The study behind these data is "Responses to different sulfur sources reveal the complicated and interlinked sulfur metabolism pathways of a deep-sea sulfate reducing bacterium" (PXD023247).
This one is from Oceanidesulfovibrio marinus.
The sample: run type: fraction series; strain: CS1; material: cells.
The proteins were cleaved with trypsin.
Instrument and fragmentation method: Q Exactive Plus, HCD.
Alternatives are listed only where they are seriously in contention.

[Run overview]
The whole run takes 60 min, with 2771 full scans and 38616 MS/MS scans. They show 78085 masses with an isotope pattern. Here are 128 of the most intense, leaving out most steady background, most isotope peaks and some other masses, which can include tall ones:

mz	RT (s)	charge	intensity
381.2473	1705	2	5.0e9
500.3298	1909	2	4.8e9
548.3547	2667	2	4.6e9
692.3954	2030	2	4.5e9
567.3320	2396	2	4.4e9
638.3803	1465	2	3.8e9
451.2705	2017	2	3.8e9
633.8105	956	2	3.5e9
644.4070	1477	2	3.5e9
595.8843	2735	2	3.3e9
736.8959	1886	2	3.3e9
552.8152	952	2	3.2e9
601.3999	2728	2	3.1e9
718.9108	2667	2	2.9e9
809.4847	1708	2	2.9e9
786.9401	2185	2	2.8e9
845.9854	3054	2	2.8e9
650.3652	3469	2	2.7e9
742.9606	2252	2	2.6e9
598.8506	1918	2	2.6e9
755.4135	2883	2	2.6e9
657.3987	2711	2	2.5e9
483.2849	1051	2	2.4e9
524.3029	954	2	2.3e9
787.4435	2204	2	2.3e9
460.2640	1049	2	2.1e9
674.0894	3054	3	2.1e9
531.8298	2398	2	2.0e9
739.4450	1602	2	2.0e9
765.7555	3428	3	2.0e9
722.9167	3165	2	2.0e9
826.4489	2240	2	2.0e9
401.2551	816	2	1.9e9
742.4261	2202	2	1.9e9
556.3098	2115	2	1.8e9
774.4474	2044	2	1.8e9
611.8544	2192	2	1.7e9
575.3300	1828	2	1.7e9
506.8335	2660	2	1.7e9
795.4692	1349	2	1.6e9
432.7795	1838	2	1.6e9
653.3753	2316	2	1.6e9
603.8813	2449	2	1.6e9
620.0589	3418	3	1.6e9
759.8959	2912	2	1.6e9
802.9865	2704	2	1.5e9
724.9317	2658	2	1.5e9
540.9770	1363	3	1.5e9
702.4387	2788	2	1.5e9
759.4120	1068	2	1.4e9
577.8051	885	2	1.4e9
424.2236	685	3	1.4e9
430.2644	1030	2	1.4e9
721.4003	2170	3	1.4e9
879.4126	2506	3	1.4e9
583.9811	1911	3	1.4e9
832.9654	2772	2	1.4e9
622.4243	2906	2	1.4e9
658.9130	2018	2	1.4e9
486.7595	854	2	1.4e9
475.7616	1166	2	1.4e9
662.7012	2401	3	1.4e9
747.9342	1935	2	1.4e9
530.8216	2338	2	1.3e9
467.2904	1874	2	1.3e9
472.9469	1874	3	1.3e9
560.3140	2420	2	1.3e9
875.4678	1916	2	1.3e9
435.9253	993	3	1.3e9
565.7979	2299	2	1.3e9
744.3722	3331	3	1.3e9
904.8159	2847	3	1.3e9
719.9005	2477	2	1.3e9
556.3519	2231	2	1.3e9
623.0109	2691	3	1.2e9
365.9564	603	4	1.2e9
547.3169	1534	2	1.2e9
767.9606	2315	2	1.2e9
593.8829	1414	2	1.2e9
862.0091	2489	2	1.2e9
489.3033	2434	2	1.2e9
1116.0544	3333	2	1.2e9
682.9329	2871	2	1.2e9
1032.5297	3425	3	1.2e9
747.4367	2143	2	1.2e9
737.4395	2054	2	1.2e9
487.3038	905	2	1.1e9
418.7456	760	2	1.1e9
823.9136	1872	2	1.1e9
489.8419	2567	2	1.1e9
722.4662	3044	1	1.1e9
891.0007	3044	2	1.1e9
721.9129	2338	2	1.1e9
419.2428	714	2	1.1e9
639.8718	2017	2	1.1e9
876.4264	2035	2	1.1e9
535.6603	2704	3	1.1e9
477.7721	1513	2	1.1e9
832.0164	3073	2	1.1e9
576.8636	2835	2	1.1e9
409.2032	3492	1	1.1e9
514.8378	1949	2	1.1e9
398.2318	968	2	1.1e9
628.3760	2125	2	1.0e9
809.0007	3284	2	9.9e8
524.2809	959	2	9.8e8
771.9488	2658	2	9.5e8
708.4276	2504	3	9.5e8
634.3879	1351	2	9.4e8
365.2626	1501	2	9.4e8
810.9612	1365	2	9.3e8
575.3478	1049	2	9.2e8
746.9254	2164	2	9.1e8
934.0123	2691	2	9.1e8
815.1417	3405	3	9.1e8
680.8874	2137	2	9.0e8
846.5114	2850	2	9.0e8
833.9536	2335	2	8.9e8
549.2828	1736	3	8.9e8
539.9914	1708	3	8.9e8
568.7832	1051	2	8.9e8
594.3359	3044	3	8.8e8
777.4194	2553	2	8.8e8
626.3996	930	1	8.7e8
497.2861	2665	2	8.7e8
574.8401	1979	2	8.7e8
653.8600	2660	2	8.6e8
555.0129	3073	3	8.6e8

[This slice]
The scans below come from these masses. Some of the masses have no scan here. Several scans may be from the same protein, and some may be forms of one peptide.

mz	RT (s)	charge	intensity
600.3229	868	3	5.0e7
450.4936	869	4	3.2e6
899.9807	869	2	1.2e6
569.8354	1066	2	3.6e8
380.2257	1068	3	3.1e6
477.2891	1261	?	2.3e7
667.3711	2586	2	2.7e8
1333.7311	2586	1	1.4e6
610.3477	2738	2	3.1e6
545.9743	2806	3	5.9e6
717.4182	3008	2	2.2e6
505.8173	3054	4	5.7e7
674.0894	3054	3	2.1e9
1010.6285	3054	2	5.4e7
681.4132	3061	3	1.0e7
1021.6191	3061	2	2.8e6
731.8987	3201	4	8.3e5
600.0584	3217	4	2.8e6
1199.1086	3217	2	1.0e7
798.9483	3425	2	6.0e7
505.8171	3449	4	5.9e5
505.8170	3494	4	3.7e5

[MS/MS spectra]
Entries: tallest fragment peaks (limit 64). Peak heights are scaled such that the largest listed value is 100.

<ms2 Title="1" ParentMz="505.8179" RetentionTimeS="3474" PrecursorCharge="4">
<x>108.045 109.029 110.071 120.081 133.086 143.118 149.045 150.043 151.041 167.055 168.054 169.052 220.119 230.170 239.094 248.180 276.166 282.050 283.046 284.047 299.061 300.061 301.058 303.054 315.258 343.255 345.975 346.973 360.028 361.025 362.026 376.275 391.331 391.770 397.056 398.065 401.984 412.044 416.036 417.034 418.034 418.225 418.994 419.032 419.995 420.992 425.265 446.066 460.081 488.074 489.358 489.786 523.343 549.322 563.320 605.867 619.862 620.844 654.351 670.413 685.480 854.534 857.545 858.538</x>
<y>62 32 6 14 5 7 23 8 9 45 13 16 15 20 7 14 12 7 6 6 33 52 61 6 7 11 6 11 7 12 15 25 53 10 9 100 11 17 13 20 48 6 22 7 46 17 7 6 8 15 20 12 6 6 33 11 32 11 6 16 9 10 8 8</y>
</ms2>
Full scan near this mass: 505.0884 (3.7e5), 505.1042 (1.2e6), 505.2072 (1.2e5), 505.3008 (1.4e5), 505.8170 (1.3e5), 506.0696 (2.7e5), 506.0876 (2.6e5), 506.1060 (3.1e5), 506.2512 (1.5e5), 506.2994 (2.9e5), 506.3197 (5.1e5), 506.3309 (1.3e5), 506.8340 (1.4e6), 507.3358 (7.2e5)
Peptide candidates:
#1 (tmt)-K(tmt)FDEFLPPVIK(tmt) (0.90)
Protein: Dissimilatory-type sulfite reductase subunit beta (dsrB, A0A6P1ZKV4)
Peak annotations: 563.320 is b5²⁺, 619.862 is b6²⁺, 376.275 is y1, 230.170 is intact tag, 489.358 is y2, 120.081 is immonium F, 489.786 is b4²⁺, 391.770 is y5²⁺, 685.480 is y4, 425.265 is b3²⁺

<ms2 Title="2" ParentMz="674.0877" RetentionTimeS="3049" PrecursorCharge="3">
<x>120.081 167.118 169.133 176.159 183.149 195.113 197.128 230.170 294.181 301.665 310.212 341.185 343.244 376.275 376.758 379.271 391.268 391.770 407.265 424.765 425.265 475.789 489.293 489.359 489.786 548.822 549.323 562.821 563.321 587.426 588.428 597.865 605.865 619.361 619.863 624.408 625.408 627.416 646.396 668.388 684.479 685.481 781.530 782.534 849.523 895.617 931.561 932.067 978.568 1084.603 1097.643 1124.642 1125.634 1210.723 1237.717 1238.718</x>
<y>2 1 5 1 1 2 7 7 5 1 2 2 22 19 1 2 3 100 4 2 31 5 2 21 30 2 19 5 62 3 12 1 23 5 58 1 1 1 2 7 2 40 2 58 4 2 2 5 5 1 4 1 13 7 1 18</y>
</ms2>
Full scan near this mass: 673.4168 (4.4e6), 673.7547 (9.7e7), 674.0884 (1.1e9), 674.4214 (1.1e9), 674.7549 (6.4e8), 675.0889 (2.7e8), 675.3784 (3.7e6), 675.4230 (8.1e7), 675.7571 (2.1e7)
The same neutral mass as scan 1, at another charge, but 7 min earlier. Shared peaks include scan 1's b3²⁺, b4²⁺, b5²⁺, b6²⁺, y1, y2, y4 and y5²⁺.
Peptide candidates:
#1 (tmt)-K(tmt)FDEFLPPVIK(tmt) (0.99)
Protein: Dissimilatory-type sulfite reductase subunit beta (dsrB, A0A6P1ZKV4)
Peak annotations: 391.770 is y5²⁺, 563.321 is b5²⁺, 782.534 is y5, 619.863 is b6²⁺, 685.481 is y4, 425.265 is b3²⁺, 489.786 is b4²⁺, 343.244 is y4²⁺, 489.359 is y2, 376.275 is y1, 1238.718 is b6, 1125.634 is b5, 588.428 is y3, 668.388 is b7²⁺, 197.128 is internal PV, 230.170 is intact tag, 1210.723 is a6, 169.133 is internal PV-CO, 294.181 is internal PPV, 978.568 is b4, 849.523 is b3, 407.265 is internal LPPV, 1097.643 is a5, 587.426 is b1, 895.617 is y6, 120.081 is immonium F, 195.113 is internal PP, 310.212 is internal PVI, 167.118 is internal PP-CO

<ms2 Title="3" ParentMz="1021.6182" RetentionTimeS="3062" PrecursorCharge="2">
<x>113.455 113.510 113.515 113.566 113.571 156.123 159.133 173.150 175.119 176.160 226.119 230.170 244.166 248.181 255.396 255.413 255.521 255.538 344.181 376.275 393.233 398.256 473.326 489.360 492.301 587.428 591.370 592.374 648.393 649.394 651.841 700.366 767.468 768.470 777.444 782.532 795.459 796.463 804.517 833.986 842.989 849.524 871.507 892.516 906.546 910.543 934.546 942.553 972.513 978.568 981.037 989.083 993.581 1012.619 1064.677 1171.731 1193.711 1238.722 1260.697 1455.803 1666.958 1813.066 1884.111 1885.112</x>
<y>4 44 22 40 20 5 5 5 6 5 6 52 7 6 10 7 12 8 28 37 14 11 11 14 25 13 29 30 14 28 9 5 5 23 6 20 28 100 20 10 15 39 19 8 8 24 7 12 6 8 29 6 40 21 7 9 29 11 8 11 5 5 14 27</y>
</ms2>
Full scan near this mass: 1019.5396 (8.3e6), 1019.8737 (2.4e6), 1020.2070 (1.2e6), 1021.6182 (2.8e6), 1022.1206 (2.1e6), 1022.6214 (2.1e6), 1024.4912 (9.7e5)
Peptide candidates: none found

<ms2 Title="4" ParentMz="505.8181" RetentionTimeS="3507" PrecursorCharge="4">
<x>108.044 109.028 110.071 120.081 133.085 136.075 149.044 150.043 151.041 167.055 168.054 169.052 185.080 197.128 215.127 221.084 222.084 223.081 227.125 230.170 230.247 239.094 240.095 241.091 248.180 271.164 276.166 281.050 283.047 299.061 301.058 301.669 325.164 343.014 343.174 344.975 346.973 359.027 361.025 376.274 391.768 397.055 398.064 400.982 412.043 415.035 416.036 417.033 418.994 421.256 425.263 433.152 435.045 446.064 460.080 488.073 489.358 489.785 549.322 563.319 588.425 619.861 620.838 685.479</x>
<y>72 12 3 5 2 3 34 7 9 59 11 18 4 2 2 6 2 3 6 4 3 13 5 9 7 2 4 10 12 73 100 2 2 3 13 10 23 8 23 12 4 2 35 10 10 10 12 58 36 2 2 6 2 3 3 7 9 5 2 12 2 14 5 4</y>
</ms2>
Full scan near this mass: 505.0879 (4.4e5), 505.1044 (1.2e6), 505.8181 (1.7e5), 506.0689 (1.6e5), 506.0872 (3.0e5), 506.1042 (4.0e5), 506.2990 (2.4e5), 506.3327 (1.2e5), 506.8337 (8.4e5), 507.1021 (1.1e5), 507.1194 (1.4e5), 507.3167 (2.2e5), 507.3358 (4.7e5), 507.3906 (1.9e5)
The same precursor as scan 1. Recurring here: scan 1's b3²⁺, b4²⁺, b5²⁺, b6²⁺, y1, y2, y4 and y5²⁺.
Peptide candidates:
#1 (tmt)-K(tmt)FDEFLPPVIK(tmt) (0.90)
Protein: Dissimilatory-type sulfite reductase subunit beta (dsrB, A0A6P1ZKV4)
Peak annotations: 619.861 is b6²⁺, 376.274 is y1, 563.319 is b5²⁺, 489.358 is y2, 489.785 is b4²⁺, 120.081 is immonium F, 685.479 is y4, 391.768 is y5²⁺, 230.170 is intact tag, 588.425 is y3, 425.263 is b3²⁺

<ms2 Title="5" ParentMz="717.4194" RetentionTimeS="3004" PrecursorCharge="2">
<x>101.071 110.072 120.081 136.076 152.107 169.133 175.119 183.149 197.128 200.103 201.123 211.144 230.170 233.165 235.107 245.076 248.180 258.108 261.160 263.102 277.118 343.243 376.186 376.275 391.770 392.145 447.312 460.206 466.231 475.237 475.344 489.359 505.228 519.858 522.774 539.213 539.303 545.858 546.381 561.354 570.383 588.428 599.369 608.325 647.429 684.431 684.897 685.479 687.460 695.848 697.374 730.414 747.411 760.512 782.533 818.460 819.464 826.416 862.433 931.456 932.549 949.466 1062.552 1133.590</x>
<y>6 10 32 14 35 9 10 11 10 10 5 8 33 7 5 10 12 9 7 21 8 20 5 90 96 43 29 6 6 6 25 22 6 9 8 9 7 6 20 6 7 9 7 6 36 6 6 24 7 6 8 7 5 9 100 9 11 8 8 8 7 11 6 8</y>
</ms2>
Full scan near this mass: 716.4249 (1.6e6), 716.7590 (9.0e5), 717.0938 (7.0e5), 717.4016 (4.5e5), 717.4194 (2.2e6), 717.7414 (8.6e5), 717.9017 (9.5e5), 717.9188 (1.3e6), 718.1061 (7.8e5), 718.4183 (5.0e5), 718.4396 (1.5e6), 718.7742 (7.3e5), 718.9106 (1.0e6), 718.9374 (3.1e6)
Relative to scan 2, this peptide measures about 586.42 Da lighter. Shared peaks include that scan's y1, y2, y3, y4, y5 and y5²⁺. Shifted by that mass: that scan's b3 to 263.102 (b2 here), b4 to 392.145 (b3 here), b5 to 539.213 (b4 here).
Peptide candidates:
#1 FDEFLPPVIK(tmt) (0.99)
Protein: Dissimilatory-type sulfite reductase subunit beta (dsrB, A0A6P1ZKV4)
Peak annotations: 782.533 is y5, 391.770 is y5²⁺, 376.275 is y1, 392.145 is b3, 230.170 is intact tag, 120.081 is immonium F, 685.479 is y4, 489.359 is y2, 263.102 is b2, 183.149 is internal LP-CO, 245.076 is internal DE, 197.128 is internal PV, 169.133 is internal PV-CO, 588.428 is y3, 539.213 is b4, 277.118 is internal EF, 211.144 is internal LP, 261.160 is internal FL, 233.165 is internal FL-CO, 505.228 is internal DEFL, 235.107 is a2

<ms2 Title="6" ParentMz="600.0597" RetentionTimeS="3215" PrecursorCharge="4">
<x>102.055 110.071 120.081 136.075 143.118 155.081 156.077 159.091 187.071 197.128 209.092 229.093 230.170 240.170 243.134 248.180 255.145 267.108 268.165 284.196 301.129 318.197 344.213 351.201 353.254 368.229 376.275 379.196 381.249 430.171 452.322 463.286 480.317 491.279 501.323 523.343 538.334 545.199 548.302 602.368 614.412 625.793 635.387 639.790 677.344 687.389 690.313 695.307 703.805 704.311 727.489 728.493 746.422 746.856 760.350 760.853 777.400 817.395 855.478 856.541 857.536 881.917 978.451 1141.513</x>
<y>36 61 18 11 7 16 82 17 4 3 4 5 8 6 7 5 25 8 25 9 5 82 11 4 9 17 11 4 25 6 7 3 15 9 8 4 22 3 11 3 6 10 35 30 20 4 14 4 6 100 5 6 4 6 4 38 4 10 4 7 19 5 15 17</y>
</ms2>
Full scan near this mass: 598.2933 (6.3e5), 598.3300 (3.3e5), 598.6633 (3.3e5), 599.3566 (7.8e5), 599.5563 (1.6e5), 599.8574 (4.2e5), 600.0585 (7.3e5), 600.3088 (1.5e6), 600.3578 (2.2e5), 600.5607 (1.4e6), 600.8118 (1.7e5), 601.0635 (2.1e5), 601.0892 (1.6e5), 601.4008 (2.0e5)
Peptide candidates:
#1 (tmt)-NFGEWDYHEILEPGILVH (0.99)
Protein: Dissimilatory-type sulfite reductase subunit beta (dsrB, A0A6P1ZKV4)
Peak annotations: 704.311 is b9²⁺, 156.077 is y1, 318.197 is y6²⁺, 110.071 is immonium H, 760.853 is b10²⁺, 102.055 is immonium E, 635.387 is y6, 639.790 is b8²⁺, 255.145 is y2, 381.249 is internal PGIL, 268.165 is internal PGI, 538.334 is y5, 677.344 is b4, 120.081 is immonium F, 159.091 is immonium W, 1141.513 is b7, 368.229 is y3, 155.081 is internal PG, 978.451 is b6, 480.317 is internal PGILV, 136.075 is immonium Y, 548.302 is b3, 344.213 is b1, 817.395 is b11²⁺, 284.196 is internal GIL, 491.279 is b2, 230.170 is intact tag, 267.108 is internal HE, 243.134 is internal EI, 430.171 is internal YHE, 881.917 is b12²⁺, 301.129 is internal YH, 695.307 is b9-H2O²⁺, 746.422 is y7-H2O, 187.071 is internal GE, 463.286 is a2, 545.199 is internal DYHE

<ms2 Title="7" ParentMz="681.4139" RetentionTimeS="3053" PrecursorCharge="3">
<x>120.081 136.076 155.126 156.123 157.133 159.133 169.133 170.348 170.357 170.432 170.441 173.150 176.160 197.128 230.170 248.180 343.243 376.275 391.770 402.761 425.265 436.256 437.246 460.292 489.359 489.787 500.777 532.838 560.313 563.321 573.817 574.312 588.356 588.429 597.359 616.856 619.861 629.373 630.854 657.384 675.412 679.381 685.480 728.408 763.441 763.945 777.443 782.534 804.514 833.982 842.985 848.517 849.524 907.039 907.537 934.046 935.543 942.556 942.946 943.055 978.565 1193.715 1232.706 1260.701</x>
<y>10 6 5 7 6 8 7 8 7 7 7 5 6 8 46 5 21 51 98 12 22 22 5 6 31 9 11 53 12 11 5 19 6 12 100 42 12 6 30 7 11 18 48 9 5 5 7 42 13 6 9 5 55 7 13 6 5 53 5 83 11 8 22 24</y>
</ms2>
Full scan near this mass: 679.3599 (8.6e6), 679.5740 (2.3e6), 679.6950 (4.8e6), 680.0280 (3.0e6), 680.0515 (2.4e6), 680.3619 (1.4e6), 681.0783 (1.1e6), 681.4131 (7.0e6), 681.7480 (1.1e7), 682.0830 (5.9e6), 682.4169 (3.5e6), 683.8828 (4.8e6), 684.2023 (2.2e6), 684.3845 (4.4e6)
Peptide candidates: no peptide assigned

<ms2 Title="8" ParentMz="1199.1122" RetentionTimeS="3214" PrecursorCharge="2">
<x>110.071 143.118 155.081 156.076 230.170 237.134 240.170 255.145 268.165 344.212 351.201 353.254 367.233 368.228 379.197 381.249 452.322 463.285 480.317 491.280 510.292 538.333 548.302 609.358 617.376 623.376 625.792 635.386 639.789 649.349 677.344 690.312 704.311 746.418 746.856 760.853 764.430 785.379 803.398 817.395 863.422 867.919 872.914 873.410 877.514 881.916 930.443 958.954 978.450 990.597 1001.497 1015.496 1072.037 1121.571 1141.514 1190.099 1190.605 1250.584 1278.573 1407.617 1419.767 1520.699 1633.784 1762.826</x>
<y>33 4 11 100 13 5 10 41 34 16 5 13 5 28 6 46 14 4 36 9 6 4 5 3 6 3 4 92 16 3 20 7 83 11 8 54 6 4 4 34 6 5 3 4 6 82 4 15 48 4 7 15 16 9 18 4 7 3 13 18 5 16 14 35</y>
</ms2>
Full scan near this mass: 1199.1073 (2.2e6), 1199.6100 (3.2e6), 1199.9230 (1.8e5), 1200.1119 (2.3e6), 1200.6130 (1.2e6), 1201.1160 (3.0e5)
Same neutral mass as scan 6, in a different charge state and at about the same time. The peaks in common include scan 6's b10²⁺, b11²⁺, b12²⁺, y1, y2, y3, y5 and y6.
Peptide candidates:
#1 (tmt)-NFGEWDYHEILEPGILVH (0.99)
Protein: Dissimilatory-type sulfite reductase subunit beta (dsrB, A0A6P1ZKV4)
Peak annotations: 156.076 is y1, 635.386 is y6, 704.311 is b9²⁺, 881.916 is b12²⁺, 760.853 is b10²⁺, 978.450 is b6, 381.249 is internal PGIL, 255.145 is y2, 480.317 is internal PGILV, 1762.826 is b12, 268.165 is internal PGI, 817.395 is b11²⁺, 110.071 is immonium H, 368.228 is y3, 677.344 is b4, 1141.514 is b7, 1407.617 is b9, 1520.699 is b10, 1072.037 is b16²⁺, 344.212 is b1, 958.954 is b14²⁺, 1015.496 is b15²⁺, 1633.784 is b11, 1278.573 is b8, 230.170 is intact tag, 155.081 is internal PG, 746.418 is y7-H2O, 491.280 is b2, 1121.571 is b17²⁺, 1190.605 is p-H2O²⁺ 13C, 877.514 is y8, 863.422 is b5, 764.430 is y7, 1419.767 is y12, 237.134 is y2-H2O, 548.302 is b3, 930.443 is b13²⁺, 873.410 is b12-NH3²⁺, 1190.099 is p-H2O²⁺, 538.333 is y5, 463.285 is a2, 990.597 is y9, 1250.584 is a8, 872.914 is b12-H2O²⁺, 649.349 is a4

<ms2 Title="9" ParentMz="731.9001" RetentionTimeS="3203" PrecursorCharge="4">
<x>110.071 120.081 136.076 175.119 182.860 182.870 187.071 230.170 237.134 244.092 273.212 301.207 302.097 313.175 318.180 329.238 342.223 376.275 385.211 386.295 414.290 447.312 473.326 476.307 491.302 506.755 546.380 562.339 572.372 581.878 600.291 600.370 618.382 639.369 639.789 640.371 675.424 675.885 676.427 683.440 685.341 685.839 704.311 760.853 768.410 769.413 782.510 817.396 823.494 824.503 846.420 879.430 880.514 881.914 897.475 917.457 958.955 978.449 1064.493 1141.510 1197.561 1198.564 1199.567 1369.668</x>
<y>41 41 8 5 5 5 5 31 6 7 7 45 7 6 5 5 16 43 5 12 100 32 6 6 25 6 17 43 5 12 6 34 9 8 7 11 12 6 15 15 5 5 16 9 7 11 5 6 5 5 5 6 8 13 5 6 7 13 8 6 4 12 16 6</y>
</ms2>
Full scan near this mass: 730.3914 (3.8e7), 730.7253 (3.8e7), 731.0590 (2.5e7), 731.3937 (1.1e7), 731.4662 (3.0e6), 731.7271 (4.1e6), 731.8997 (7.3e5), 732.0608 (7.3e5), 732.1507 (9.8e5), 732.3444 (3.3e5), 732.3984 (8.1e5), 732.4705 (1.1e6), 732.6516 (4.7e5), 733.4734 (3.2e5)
Compared with scan 8, the neutral mass is about 527.36 Da heavier. Recurring here: scan 8's b6, b7, b9²⁺, b10²⁺, b11²⁺, b12²⁺ and b14²⁺. Moved by the same mass: scan 8's y1 to 683.440 (y4 here), y2 to 782.510 (y5 here).
Peptide candidates:
#1 (tmt)-NFGEWDYHEILEPGILVHVAK(tmt) (0.99)
Protein: Dissimilatory-type sulfite reductase subunit beta (dsrB, A0A6P1ZKV4)
Peak annotations: 376.275 is y1, 120.081 is immonium F, 110.071 is immonium H, 447.312 is y2, 230.170 is intact tag, 546.380 is y3, 342.223 is y4²⁺, 704.311 is b9²⁺, 683.440 is y4, 978.449 is b6, 881.914 is b12²⁺, 581.878 is y9²⁺, 760.853 is b10²⁺, 136.076 is immonium Y, 958.955 is b14²⁺, 639.789 is b8²⁺, 1141.510 is b7, 817.396 is b11²⁺, 782.510 is y5
Probable co-eluting peptide: (tmt)-VFYEQDADLGFLADK(tmt) [z=3] - 476.307 is b2, 491.302 is y2, 562.339 is y3, 639.369 is b3, 675.424 is y4, 768.410 is b4, 1197.561 is b8

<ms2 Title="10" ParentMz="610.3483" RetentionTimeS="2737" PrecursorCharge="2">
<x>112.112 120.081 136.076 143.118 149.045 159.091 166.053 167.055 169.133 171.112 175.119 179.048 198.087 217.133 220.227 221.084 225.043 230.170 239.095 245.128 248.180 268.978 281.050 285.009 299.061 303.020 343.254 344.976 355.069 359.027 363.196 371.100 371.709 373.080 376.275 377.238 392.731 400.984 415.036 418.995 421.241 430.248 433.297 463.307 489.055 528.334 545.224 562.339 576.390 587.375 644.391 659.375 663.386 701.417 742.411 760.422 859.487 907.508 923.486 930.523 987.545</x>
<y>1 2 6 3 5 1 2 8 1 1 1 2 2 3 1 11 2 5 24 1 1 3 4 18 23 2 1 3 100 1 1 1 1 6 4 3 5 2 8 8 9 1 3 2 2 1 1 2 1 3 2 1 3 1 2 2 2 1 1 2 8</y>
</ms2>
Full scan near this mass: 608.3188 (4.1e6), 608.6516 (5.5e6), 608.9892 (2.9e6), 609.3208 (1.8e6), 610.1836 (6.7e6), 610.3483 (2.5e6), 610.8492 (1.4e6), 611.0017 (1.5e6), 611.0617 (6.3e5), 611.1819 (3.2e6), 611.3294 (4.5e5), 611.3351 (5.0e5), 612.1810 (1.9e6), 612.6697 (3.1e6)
Peptide candidates:
#1 (tmt)-FPIGGTGAGIT (0.85)
Protein: Dissimilatory-type sulfite reductase subunit beta (dsrB, A0A6P1ZKV4)
Peak annotations: 987.545 is b9, 230.170 is intact tag, 377.238 is b1, 587.375 is b3, 120.081 is immonium F, 859.487 is b7, 930.523 is b8, 644.391 is b4, 701.417 is b5

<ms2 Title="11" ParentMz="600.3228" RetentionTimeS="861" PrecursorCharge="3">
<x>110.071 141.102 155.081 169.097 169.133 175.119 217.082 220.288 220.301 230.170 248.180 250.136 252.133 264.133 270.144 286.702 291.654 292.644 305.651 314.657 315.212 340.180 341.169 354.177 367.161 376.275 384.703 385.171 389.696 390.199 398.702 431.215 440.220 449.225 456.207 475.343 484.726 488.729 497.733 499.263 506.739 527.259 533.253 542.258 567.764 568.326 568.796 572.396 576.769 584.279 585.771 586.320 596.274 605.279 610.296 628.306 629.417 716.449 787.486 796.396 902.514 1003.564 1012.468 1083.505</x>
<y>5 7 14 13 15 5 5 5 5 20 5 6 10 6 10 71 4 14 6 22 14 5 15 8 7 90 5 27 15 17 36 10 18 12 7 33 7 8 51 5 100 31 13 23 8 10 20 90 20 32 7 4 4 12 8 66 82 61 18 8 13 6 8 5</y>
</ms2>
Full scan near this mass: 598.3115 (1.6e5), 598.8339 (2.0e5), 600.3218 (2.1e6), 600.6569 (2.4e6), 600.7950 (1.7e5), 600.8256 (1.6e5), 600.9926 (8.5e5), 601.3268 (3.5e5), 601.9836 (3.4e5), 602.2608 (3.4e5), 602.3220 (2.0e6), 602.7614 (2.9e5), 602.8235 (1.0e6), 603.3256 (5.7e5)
Peptide candidates:
#1 (tmt)-C(cam)HTPATDASGPVK(tmt) (0.99)
Protein: Dissimilatory-type sulfite reductase subunit beta (dsrB, A0A6P1ZKV4)
Peak annotations: 506.739 is b7²⁺, 376.275 is y1, 572.396 is y3, 629.417 is y4, 286.702 is y3²⁺, 628.306 is b3, 716.449 is y5, 497.733 is b7-H2O²⁺, 398.702 is b5²⁺, 475.343 is y2, 527.259 is b2, 385.171 is internal PATD, 542.258 is b8²⁺, 314.657 is b3²⁺, 230.170 is intact tag, 576.769 is b9-H2O²⁺, 440.220 is b6-H2O²⁺, 787.486 is y6, 390.199 is b1, 389.696 is b5-H2O²⁺, 155.081 is internal GP, 315.212 is y4²⁺, 169.097 is internal PA, 902.514 is y7, 533.253 is b8-H2O²⁺, 449.225 is b6²⁺, 605.279 is b10-H2O²⁺, 252.133 is internal TPA-H2O, 270.144 is internal TPA, 796.396 is b5, 354.177 is b4-H2O²⁺, 1012.468 is b7, 610.296 is b3-H2O, 585.771 is b9²⁺, 141.102 is internal PA-CO, 456.207 is internal PATDA, 1003.564 is y8, 264.133 is b2²⁺, 305.651 is b3-H2O²⁺, 110.071 is immonium H, 217.082 is internal TD, 499.263 is a2, 1083.505 is b8

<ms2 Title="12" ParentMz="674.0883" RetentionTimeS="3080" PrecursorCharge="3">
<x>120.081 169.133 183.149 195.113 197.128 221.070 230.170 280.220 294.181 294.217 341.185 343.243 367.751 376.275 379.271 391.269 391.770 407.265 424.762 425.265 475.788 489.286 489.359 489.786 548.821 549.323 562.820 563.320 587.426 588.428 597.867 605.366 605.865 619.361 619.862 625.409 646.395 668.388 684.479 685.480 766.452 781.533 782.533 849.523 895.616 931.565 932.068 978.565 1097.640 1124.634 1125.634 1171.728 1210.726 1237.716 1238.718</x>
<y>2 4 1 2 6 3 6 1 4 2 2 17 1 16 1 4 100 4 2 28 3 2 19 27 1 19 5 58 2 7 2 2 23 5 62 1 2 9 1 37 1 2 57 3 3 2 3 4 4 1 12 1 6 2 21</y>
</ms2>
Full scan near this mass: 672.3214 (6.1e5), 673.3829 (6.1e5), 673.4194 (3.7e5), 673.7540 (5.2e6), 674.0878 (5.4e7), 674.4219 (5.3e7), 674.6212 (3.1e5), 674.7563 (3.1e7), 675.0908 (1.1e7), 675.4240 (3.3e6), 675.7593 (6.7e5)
The same neutral mass as scan 4, at another charge, but 7 min earlier. Shared peaks include scan 4's b4²⁺, b5²⁺, b6²⁺, y1, y2, y3, y4 and y5²⁺.
Peptide candidates:
#1 (tmt)-K(tmt)FDEFLPPVIK(tmt) (0.99)
Protein: Dissimilatory-type sulfite reductase subunit beta (dsrB, A0A6P1ZKV4)
Peak annotations: 391.770 is y5²⁺, 619.862 is b6²⁺, 563.320 is b5²⁺, 782.533 is y5, 685.480 is y4, 425.265 is b3²⁺, 489.786 is b4²⁺, 1238.718 is b6, 489.359 is y2, 343.243 is y4²⁺, 376.275 is y1, 1125.634 is b5, 668.388 is b7²⁺, 588.428 is y3, 230.170 is intact tag, 1210.726 is a6, 197.128 is internal PV, 978.565 is b4, 169.133 is internal PV-CO, 294.181 is internal PPV, 407.265 is internal LPPV, 1097.640 is a5, 849.523 is b3, 895.616 is y6, 587.426 is b1, 195.113 is internal PP, 294.217 is b1²⁺, 120.081 is immonium F, 1171.728 is y8, 367.751 is b2²⁺, 766.452 is b9²⁺

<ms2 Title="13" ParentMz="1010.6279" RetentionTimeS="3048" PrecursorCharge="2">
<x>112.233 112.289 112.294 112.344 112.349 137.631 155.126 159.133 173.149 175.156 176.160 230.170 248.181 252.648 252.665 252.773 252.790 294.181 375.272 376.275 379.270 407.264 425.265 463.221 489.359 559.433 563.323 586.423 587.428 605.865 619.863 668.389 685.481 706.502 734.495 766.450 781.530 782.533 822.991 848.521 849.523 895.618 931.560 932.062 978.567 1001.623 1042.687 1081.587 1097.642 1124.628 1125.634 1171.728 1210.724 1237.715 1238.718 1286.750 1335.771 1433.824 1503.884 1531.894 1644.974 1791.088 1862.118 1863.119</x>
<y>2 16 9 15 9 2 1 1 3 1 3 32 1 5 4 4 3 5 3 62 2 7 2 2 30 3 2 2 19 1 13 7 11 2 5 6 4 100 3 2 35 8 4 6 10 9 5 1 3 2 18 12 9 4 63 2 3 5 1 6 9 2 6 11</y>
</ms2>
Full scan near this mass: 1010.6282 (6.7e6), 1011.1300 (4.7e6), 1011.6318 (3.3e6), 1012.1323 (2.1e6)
The same neutral mass as scan 2, at another charge and at about the same time. Shared peaks include scan 2's b6, b6²⁺, b7²⁺, y1, y2, y4, y5 and y6.
Peptide candidates:
#1 (tmt)-K(tmt)FDEFLPPVIK(tmt) (0.99)
Protein: Dissimilatory-type sulfite reductase subunit beta (dsrB, A0A6P1ZKV4)
Peak annotations: 782.533 is y5, 1238.718 is b6, 376.275 is y1, 849.523 is b3, 230.170 is intact tag, 489.359 is y2, 587.428 is b1, 1125.634 is b5, 619.863 is b6²⁺, 1171.728 is y8, 685.481 is y4, 978.567 is b4, 1644.974 is b10, 1210.724 is a6, 1001.623 is p-H2O²⁺, 895.618 is y6, 668.389 is b7²⁺, 407.264 is internal LPPV, 766.450 is b9²⁺, 1531.894 is b9, 294.181 is internal PPV, 734.495 is b2, 1433.824 is y10, 1042.687 is y7, 822.991 is b10²⁺, 1097.642 is a5, 559.433 is a1, 1335.771 is b7, 1286.750 is y9, 563.323 is b5²⁺, 706.502 is a2

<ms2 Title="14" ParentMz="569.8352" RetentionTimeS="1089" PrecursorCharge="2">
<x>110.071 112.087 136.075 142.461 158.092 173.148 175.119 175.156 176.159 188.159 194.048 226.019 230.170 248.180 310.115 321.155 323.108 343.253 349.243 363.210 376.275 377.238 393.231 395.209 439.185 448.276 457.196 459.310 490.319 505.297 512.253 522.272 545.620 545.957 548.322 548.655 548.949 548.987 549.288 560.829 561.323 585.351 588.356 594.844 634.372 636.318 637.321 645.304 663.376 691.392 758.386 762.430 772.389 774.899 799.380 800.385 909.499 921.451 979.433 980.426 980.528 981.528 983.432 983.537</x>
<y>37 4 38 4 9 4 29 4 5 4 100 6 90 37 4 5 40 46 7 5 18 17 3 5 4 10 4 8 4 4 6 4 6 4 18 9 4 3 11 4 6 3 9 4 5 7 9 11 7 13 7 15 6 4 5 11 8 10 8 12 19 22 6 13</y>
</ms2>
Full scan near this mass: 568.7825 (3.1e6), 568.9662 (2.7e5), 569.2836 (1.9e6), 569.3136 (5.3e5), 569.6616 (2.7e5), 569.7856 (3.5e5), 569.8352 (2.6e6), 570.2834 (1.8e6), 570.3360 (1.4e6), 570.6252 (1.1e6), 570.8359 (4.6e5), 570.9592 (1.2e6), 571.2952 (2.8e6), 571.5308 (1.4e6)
Peptide candidates:
#1 (tmt)-FAGGSNK(tmt) (0.90)
Protein: Dissimilatory-type sulfite reductase subunit beta (dsrB, A0A6P1ZKV4)
Peak annotations: 230.170 is intact tag, 376.275 is y1, 377.238 is b1, 762.430 is y6, 691.392 is y5, 448.276 is b2, 349.243 is a1, 561.323 is p-NH3²⁺, 634.372 is y4, 505.297 is b3, 560.829 is p-H2O²⁺, 490.319 is y2

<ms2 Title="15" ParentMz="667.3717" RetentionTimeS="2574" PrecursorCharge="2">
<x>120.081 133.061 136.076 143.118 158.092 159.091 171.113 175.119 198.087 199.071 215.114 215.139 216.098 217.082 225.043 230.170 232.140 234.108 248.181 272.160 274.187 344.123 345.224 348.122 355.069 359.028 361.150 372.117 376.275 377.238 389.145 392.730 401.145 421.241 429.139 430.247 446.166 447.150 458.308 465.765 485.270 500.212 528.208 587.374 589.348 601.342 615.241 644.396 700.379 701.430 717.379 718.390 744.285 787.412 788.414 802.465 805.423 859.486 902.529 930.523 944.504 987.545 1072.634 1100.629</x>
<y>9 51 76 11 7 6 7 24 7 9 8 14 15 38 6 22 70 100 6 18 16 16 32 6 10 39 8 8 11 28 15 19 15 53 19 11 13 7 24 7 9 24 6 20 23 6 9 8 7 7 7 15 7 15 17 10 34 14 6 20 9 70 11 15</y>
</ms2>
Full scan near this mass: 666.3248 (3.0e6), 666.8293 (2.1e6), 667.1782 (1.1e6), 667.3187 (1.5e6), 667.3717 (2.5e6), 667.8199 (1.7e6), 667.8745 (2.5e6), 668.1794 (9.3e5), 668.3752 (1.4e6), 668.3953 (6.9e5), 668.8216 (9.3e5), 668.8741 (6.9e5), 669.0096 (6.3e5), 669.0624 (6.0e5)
Against scan 10, the neutral mass is about 114.05 Da heavier. Recurring here: scan 10's b1, b3, b4, b7, b8 and b9.
Peptide candidates:
#1 (tmt)-FPIGGTGAGITN (0.99)
Protein: Dissimilatory-type sulfite reductase subunit beta (dsrB, A0A6P1ZKV4)
Peak annotations: 234.108 is y2, 987.545 is b9, 133.061 is y1, 217.082 is y2-NH3, 377.238 is b1, 230.170 is intact tag, 587.374 is b3, 930.523 is b8, 272.160 is internal GIT, 1100.629 is b10, 216.098 is y2-H2O, 859.486 is b7, 1072.634 is a10, 802.465 is b6, 120.081 is immonium F, 644.396 is b4, 902.529 is a8

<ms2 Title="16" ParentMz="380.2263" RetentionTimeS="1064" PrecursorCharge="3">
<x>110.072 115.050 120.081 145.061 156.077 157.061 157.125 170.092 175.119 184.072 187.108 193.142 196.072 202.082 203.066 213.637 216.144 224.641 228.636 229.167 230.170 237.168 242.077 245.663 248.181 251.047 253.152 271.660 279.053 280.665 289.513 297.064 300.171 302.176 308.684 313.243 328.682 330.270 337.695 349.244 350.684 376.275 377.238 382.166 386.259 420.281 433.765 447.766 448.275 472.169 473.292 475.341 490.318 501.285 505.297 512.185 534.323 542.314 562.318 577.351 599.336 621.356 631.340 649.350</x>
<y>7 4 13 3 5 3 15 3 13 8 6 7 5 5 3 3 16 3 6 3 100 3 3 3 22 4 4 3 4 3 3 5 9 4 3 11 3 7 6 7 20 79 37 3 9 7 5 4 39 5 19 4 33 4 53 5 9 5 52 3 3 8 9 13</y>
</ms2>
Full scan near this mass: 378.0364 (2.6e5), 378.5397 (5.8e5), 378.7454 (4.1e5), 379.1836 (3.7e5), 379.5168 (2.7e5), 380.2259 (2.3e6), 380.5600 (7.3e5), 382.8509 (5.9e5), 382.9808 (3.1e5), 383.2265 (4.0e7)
Same neutral mass as scan 14, at another charge and at about the same time. Recurring here: that scan's b1, b2, b3, y1 and y2.
Peptide candidates:
#1 (tmt)-FAGGSNK(tmt) (0.99)
Protein: Dissimilatory-type sulfite reductase subunit beta (dsrB, A0A6P1ZKV4)
Peak annotations: 230.170 is intact tag, 376.275 is y1, 505.297 is b3, 562.318 is b4, 448.275 is b2, 377.238 is b1, 490.318 is y2, 473.292 is y2-NH3, 649.350 is b5, 120.081 is immonium F, 631.340 is b5-H2O, 534.323 is a4, 621.356 is a5, 184.072 is internal SN-H2O, 420.281 is a2, 349.244 is a1, 202.082 is internal SN, 115.050 is internal GG, 145.061 is internal GS, 245.663 is y2²⁺, 577.351 is y3, 280.665 is y3-NH3²⁺, 308.684 is y4-H2O²⁺

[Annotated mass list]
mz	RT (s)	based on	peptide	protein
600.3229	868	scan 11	(tmt)-C(cam)HTPATDASGPVK(tmt)	dsrB
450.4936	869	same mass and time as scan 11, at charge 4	(tmt)-C(cam)HTPATDASGPVK(tmt)	dsrB
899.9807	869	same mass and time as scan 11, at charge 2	(tmt)-C(cam)HTPATDASGPVK(tmt)	dsrB
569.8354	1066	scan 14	(tmt)-FAGGSNK(tmt)	dsrB
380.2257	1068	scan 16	(tmt)-FAGGSNK(tmt)	dsrB
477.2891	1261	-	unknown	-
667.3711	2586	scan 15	(tmt)-FPIGGTGAGITN	dsrB
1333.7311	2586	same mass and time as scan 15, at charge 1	(tmt)-FPIGGTGAGITN	dsrB
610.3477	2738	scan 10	(tmt)-FPIGGTGAGIT	dsrB
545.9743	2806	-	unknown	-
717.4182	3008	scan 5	FDEFLPPVIK(tmt)	dsrB
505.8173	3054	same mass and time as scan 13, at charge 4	(tmt)-K(tmt)FDEFLPPVIK(tmt)	dsrB
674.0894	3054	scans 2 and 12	(tmt)-K(tmt)FDEFLPPVIK(tmt)	dsrB
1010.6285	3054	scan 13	(tmt)-K(tmt)FDEFLPPVIK(tmt)	dsrB
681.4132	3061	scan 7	unknown	-
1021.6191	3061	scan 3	unknown	-
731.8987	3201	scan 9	(tmt)-NFGEWDYHEILEPGILVHVAK(tmt)	dsrB
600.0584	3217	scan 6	(tmt)-NFGEWDYHEILEPGILVH	dsrB
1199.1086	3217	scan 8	(tmt)-NFGEWDYHEILEPGILVH	dsrB
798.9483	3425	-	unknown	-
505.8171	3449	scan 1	(tmt)-K(tmt)FDEFLPPVIK(tmt)	dsrB
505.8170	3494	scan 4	(tmt)-K(tmt)FDEFLPPVIK(tmt)	dsrB

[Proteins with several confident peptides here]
- Scans 1, 2, 4, 5, 6, 8, 9, 10, 11, 12, 13, 14, 15 and 16: 8 peptides of Dissimilatory-type sulfite reductase subunit beta (dsrB, A0A6P1ZKV4). These scans cover residues 25-35, 37-57, 123-141 and 151-163 of its 386 residues.